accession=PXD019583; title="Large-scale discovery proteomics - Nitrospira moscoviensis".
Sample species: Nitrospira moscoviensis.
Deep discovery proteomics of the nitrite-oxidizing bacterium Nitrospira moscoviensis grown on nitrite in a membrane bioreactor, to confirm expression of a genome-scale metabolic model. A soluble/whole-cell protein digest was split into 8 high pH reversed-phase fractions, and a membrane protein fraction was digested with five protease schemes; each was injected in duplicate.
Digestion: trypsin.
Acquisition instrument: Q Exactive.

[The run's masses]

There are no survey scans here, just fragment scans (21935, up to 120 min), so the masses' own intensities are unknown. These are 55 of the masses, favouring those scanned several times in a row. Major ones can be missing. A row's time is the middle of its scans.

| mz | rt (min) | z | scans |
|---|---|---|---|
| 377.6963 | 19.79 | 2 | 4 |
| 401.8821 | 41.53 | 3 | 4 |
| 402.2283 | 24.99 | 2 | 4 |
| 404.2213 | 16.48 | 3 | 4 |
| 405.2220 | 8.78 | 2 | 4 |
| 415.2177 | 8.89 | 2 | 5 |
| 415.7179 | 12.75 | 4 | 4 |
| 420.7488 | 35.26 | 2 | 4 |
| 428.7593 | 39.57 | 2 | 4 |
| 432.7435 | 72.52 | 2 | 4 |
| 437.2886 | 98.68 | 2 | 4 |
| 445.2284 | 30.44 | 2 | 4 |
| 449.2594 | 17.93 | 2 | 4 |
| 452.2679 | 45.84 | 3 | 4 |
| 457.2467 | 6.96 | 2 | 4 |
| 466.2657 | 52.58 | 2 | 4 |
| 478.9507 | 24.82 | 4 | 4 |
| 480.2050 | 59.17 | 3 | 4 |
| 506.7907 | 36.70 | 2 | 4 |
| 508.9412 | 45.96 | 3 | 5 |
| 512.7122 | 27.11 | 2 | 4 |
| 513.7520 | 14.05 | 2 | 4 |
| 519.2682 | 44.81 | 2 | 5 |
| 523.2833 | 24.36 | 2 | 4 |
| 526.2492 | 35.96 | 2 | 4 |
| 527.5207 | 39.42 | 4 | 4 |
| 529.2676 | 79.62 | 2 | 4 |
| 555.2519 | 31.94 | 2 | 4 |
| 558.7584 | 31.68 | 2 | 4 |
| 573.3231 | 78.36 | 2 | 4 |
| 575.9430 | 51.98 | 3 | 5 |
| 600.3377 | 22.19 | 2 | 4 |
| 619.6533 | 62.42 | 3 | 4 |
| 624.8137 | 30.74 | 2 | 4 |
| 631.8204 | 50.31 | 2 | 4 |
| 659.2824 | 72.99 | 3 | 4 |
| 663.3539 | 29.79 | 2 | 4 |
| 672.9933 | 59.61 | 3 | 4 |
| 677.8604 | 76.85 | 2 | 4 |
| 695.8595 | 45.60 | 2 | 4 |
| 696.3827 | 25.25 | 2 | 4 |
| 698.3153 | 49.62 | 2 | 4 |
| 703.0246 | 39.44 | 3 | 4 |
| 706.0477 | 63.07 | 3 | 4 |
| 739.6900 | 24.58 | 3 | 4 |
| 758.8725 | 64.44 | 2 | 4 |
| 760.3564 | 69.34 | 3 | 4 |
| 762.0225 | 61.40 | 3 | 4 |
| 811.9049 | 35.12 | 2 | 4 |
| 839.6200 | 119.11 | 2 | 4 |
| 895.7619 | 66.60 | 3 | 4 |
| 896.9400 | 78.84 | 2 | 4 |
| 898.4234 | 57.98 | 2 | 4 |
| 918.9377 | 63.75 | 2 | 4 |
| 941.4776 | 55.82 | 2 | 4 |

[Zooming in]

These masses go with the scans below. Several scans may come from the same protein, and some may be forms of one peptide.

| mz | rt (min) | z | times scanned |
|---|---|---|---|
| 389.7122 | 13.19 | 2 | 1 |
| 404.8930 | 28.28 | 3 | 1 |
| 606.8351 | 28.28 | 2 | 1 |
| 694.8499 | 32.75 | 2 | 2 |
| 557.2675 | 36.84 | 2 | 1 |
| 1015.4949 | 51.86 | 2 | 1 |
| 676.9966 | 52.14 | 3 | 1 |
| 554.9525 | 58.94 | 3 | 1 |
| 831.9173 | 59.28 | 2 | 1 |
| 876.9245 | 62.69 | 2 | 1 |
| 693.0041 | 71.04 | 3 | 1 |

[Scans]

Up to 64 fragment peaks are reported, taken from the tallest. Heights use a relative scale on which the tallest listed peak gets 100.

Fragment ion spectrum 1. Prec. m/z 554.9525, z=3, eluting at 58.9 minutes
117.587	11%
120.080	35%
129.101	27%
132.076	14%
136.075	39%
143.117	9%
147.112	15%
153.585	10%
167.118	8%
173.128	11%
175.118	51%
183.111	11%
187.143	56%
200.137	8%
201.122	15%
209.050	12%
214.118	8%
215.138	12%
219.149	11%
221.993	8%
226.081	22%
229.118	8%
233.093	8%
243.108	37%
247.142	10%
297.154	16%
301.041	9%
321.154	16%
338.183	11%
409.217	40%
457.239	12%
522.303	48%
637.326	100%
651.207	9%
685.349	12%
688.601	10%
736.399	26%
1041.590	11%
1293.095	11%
Annotation:
m/z 136.075: imm. Y
m/z 175.118: y1
m/z 187.143: a2
m/z 201.122: internal-VE-CO
m/z 215.138: b2
m/z 229.118: internal-VE
m/z 243.108: internal-NQ
m/z 321.154: y2-NH3
m/z 338.183: y2
m/z 409.217: y3
m/z 457.239: b4
m/z 522.303: y4
m/z 637.326: y5
m/z 685.349: b6
m/z 736.399: y6
Match: TLNQVENQVDIAYR 99%
Protein: Putative Outer membrane protein TolC (NITMOv2_2412, A0A0K2GDZ7)

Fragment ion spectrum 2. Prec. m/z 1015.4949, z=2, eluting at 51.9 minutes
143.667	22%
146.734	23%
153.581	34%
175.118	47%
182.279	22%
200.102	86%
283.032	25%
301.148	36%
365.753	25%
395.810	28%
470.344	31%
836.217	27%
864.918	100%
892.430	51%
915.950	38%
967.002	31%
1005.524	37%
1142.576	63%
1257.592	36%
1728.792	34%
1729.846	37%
Annotation:
m/z 175.118: y1
m/z 200.102: b2
m/z 301.148: b3
m/z 864.918: y16++
m/z 892.430: y8
m/z 1005.524: y9
m/z 1142.576: y10
m/z 1257.592: y11
Match: AQTPSSSLDHLSESELTAR via the M+1 peak 90%
Protein: Isoprenyl transferase (ispU, A0A0K2GA60)

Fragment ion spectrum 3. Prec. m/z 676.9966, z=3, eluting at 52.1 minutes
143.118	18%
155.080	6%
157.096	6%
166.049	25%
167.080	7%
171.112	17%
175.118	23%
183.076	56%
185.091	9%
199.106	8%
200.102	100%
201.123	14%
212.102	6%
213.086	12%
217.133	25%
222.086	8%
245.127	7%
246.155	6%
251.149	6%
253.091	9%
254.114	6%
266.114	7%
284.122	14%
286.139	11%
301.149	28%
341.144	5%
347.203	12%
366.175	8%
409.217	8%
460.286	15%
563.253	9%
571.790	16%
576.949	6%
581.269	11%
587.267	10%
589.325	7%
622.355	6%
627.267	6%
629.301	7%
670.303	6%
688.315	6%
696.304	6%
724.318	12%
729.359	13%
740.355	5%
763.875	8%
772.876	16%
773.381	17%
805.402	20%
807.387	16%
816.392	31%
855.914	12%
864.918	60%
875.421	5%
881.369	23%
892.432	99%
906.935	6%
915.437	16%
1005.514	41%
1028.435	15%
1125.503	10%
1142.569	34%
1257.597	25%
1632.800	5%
Annotation:
m/z 157.096: internal-PS-CO
m/z 167.080: internal-PS-H2O
m/z 171.112: internal-TP-CO
m/z 175.118: y1
m/z 183.076: b2-NH3
m/z 185.091: internal-PS
m/z 199.106: internal-TP
m/z 200.102: b2
m/z 201.123: internal-SL
m/z 246.155: y2
m/z 251.149: internal-HL
m/z 253.091: internal-DH
m/z 284.122: b3-NH3
m/z 286.139: internal-TPS
m/z 301.149: b3
m/z 347.203: y3
m/z 366.175: internal-LDH
m/z 460.286: y4
m/z 571.790: y10++
m/z 576.949: y16+++
m/z 587.267: internal-PSSSLD
m/z 589.325: y5
m/z 629.301: y11++
m/z 729.359: y13++
m/z 763.875: y14-H2O++
m/z 772.876: y14++
m/z 773.381: y14++ isotope
m/z 805.402: y7
m/z 807.387: y15-H2O++
m/z 816.392: y15++
m/z 855.914: y16-H2O++
m/z 864.918: y16++
m/z 892.432: y8
m/z 906.935: y17-NH3++
m/z 915.437: y17++
m/z 1005.514: y9
m/z 1142.569: y10
m/z 1257.597: y11
Match: AQTPSSSLDHLSESELTAR 99%
Protein: Isoprenyl transferase (ispU, A0A0K2GA60)

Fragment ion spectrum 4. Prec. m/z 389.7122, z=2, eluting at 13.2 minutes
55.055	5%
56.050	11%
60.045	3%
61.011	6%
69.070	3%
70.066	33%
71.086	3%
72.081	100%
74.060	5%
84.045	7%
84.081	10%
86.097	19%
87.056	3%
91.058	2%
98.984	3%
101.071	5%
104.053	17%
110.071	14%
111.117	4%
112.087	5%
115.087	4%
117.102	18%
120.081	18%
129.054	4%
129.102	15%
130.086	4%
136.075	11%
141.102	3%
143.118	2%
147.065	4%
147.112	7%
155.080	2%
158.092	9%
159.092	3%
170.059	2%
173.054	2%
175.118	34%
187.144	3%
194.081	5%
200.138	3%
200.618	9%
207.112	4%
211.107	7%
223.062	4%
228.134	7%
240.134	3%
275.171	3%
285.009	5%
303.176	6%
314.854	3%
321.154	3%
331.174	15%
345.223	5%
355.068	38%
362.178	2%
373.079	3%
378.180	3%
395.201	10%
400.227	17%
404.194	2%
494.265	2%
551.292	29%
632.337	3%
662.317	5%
Annotation:
m/z 72.081: imm. V
m/z 84.045: imm. Q-NH3
m/z 101.071: imm. Q
m/z 112.087: imm. R-NH3
m/z 136.075: imm. Y
m/z 158.092: y1-NH3
m/z 175.118: y1
m/z 200.138: a2
m/z 211.107: b2-NH3
m/z 228.134: b2
m/z 321.154: y2-NH3
m/z 378.180: y3-NH3
m/z 395.201: y3
m/z 494.265: y4
m/z 551.292: y5
m/z 662.317: y6-NH3
Match: VQGVGYR 90%
Protein: acylphosphatase (NITMOv2_1140, A0A0K2G9C2)

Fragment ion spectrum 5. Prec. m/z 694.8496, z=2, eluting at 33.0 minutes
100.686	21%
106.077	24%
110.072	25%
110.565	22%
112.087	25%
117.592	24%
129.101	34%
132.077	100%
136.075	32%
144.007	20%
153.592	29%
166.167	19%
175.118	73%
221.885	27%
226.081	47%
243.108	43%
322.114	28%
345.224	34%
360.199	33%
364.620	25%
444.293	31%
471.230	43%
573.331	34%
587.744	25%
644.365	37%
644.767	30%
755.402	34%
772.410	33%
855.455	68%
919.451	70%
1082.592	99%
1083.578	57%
Annotation:
m/z 112.087: imm. R-NH3
m/z 175.118: y1
m/z 226.081: b2-NH3
m/z 243.108: b2
m/z 345.224: y3
m/z 444.293: y4
m/z 573.331: y5
m/z 644.365: y6
m/z 755.402: y7-NH3
m/z 919.451: y8
m/z 1082.592: y11-CH4SO
Match: NQGGIM[+15.9949]QAEVAVR 99%
Protein: Putative Outer membrane protein TolC (NITMOv2_2412, A0A0K2GDZ7)

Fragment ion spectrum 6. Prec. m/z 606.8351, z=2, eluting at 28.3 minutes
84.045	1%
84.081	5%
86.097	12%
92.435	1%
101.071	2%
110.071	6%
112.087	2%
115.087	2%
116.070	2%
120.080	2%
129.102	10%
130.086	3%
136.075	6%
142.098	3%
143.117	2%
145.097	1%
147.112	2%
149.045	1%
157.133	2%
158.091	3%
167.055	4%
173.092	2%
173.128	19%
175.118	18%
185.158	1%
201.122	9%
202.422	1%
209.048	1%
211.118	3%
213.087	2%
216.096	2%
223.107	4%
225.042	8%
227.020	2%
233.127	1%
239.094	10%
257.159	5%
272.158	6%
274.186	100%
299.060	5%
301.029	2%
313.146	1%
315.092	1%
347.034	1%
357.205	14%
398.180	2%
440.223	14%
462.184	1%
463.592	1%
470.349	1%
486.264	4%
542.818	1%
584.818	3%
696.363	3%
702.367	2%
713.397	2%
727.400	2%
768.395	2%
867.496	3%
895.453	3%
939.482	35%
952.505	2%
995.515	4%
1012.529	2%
Annotation:
m/z 86.097: imm. L/I
m/z 112.087: imm. R-NH3
m/z 158.091: y1-NH3
m/z 173.128: a2
m/z 175.118: y1
m/z 201.122: b2
m/z 213.087: internal-PD
m/z 257.159: y2-NH3
m/z 272.158: b3
m/z 274.186: y2
m/z 357.205: y6++
m/z 440.223: internal-DARP
m/z 486.264: y4
m/z 713.397: y6
m/z 727.400: b7
m/z 939.482: b9
m/z 995.515: y9-NH3
Match: TVALDARPDVR 99%
Protein: Putative Outer membrane protein TolC (NITMOv2_2412, A0A0K2GDZ7)

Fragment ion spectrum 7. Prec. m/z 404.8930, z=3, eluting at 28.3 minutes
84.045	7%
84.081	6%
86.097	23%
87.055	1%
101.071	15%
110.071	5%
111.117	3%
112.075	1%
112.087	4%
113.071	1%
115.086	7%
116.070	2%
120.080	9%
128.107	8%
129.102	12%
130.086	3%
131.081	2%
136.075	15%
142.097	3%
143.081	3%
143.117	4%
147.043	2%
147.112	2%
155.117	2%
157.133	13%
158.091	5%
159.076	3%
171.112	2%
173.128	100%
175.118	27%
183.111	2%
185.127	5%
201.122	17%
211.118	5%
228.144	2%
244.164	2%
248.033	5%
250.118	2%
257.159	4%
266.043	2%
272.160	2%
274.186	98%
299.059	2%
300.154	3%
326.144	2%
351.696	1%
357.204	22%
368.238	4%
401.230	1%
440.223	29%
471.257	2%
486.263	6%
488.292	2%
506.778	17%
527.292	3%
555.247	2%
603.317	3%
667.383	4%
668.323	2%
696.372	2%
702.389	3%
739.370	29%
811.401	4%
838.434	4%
The same neutral mass as scan 6, in a different charge state and at about the same time. Recurring here: scan 6's b2, b3, y1, y2, y4 and y6++.
Annotation:
m/z 86.097: imm. L/I
m/z 112.087: imm. R-NH3
m/z 143.117: internal-VA-CO
m/z 157.133: internal-AL-CO
m/z 158.091: y1-NH3
m/z 171.112: internal-VA
m/z 173.128: a2
m/z 175.118: y1
m/z 183.111: b2-H2O
m/z 185.127: internal-AL
m/z 201.122: b2
m/z 228.144: internal-AR
m/z 244.164: a3
m/z 257.159: y2-NH3
m/z 272.160: b3
m/z 274.186: y2
m/z 300.154: internal-ALD
m/z 357.204: y6++
m/z 440.223: internal-DARP
m/z 471.257: y8++
m/z 486.263: y4
m/z 506.778: y9++
m/z 696.372: y6-NH3
m/z 811.401: y7-NH3
Match: TVALDARPDVR 99%
Protein: Putative Outer membrane protein TolC (NITMOv2_2412, A0A0K2GDZ7)

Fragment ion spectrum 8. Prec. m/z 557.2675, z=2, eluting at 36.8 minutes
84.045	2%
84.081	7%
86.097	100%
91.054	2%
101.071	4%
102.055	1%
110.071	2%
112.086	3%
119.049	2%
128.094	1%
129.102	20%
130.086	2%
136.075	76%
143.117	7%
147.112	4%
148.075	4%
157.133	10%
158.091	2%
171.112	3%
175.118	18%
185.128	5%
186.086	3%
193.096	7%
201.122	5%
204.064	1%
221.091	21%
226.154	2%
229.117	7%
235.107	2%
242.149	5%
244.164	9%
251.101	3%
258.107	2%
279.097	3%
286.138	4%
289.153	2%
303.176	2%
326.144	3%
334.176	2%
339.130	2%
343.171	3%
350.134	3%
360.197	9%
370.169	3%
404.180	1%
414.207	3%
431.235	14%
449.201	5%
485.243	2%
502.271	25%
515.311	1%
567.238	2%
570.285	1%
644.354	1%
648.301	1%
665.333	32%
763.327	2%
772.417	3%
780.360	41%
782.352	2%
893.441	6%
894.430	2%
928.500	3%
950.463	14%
Annotation:
m/z 84.045: imm. Q-NH3
m/z 86.097: imm. L/I
m/z 101.071: imm. Q
m/z 112.086: imm. R-NH3
m/z 136.075: imm. Y
m/z 143.117: internal-GI-CO
m/z 158.091: y1-NH3
m/z 171.112: internal-GI
m/z 175.118: y1
m/z 186.086: internal-GQ
m/z 193.096: a2
m/z 201.122: internal-ID-CO
m/z 221.091: b2
m/z 229.117: internal-ID
m/z 235.107: internal-YA
m/z 251.101: internal-DY-CO
m/z 279.097: internal-DY
m/z 286.138: internal-GID
m/z 303.176: y2
m/z 334.176: b3
m/z 343.171: y3-NH3
m/z 350.134: internal-DYA
m/z 360.197: y3
m/z 414.207: y4-NH3
m/z 431.235: y4
m/z 449.201: b4
m/z 485.243: y5-NH3
m/z 502.271: y5
m/z 648.301: y6-NH3
m/z 665.333: y6
m/z 763.327: y7-NH3
m/z 780.360: y7
m/z 893.441: y8
m/z 950.463: y9
Match: YGIDYAAGQR 99%
Protein: Putative Outer membrane protein TolC (NITMOv2_2412, A0A0K2GDZ7)
Likely interfering peptide: LAGVQESALPK [z=2] - y1 147.112, b2 185.128, b3 242.149, y2 244.164, y6 644.354, y7 772.417, y9 928.500

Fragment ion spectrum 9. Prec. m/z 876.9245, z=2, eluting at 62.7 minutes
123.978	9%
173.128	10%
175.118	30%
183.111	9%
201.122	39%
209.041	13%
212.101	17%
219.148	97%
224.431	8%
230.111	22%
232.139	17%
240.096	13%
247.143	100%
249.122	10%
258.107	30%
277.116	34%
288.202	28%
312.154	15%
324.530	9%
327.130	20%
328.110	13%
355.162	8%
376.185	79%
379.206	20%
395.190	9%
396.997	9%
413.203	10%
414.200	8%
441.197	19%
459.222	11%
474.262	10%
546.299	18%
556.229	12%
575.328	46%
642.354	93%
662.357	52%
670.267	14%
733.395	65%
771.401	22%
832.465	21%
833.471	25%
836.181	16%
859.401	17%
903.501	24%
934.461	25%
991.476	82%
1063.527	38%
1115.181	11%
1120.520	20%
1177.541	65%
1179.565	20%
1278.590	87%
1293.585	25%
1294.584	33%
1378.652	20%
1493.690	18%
Annotation:
m/z 173.128: internal-VT-CO
m/z 175.118: y1
m/z 183.111: internal-VT-H2O
m/z 201.122: internal-VT
m/z 219.148: a2
m/z 240.096: internal-AGE-H2O
m/z 247.143: b2
m/z 249.122: internal-FE-CO
m/z 258.107: internal-AGE
m/z 277.116: internal-FE
m/z 288.202: y2
m/z 355.162: internal-EPAG
m/z 376.185: b3
m/z 459.222: y8-NH3++
m/z 474.262: y4
m/z 642.354: y6
m/z 771.401: y7
m/z 934.461: y8
m/z 991.476: y9
m/z 1120.520: y10
m/z 1177.541: y11
m/z 1278.590: y12
Match: VFEVTGEGYEPAGEIR 99%
Protein: Calcium-transporting ATPase (yloB, A0A0K2GI47)

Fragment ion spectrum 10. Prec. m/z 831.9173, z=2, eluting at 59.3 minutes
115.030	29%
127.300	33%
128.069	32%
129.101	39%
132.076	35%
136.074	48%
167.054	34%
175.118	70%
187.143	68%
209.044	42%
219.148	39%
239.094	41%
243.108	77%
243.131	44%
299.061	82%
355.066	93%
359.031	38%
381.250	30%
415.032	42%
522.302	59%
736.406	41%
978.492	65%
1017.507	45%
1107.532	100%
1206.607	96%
Same neutral mass as scan 1, at another charge and at about the same time. The peaks in common include scan 1's y1, y4 and y6.
Annotation:
m/z 136.074: imm. Y
m/z 175.118: y1
m/z 187.143: a2
m/z 243.108: internal-NQ
m/z 522.302: y4
m/z 736.406: y6
m/z 978.492: y8
m/z 1107.532: y9
m/z 1206.607: y10
Match: TLNQVENQVDIAYR 90%
Protein: Putative Outer membrane protein TolC (NITMOv2_2412, A0A0K2GDZ7)

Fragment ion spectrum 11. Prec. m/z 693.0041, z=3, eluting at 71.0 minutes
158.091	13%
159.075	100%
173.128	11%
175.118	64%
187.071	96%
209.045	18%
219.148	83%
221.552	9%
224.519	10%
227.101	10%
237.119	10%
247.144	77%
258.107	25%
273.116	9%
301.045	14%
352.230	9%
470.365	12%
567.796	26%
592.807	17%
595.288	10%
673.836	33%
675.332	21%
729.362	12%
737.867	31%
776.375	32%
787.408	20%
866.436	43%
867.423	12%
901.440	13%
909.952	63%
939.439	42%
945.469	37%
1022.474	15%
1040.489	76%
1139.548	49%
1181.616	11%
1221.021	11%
Annotation:
m/z 158.091: y1-NH3
m/z 159.075: a2
m/z 175.118: y1
m/z 187.071: b2
m/z 258.107: b3
m/z 273.116: y2-NH3
m/z 567.796: y9++
m/z 673.836: y11++
m/z 737.867: y12++
m/z 787.408: y13++
m/z 866.436: y15++
m/z 901.440: y16-NH3++
m/z 909.952: y16++
m/z 945.469: y17++
Match: DAASGTVQPDRIDEALFDR via the M+1 peak 90%
Protein: Isoprenyl transferase (ispU, A0A0K2GA60)

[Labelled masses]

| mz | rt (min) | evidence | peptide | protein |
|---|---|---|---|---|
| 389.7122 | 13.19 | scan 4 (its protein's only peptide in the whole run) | VQGVGYR | acylphosphatase (A0A0K2G9C2) (rests on one peptide) |
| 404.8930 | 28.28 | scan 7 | TVALDARPDVR | Putative Outer membrane protein TolC (A0A0K2GDZ7) |
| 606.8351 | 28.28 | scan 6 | TVALDARPDVR | Putative Outer membrane protein TolC (A0A0K2GDZ7) |
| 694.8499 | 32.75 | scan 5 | NQGGIM[+15.9949]QAEVAVR | Putative Outer membrane protein TolC (A0A0K2GDZ7) |
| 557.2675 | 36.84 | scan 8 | YGIDYAAGQR | Putative Outer membrane protein TolC (A0A0K2GDZ7) |
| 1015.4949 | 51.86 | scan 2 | AQTPSSSLDHLSESELTAR via the M+1 peak | ispU |
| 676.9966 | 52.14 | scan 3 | AQTPSSSLDHLSESELTAR | ispU |
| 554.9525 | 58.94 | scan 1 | TLNQVENQVDIAYR | Putative Outer membrane protein TolC (A0A0K2GDZ7) |
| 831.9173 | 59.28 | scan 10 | TLNQVENQVDIAYR | Putative Outer membrane protein TolC (A0A0K2GDZ7) |
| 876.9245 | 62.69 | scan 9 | VFEVTGEGYEPAGEIR | yloB |
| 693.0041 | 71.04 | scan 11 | DAASGTVQPDRIDEALFDR via the M+1 peak | ispU |

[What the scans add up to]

- Scans 1, 5, 6, 7, 8 and 10: 4 peptides of Putative Outer membrane protein TolC (NITMOv2_2412, A0A0K2GDZ7). These scans cover residues 73-82, 261-271, 329-341 and 350-363 of its 442 residues.
- Scans 2, 3 and 11: 2 peptides of Isoprenyl transferase (ispU, A0A0K2GA60). These scans cover residues 2-20 and 170-188 of its 261 residues.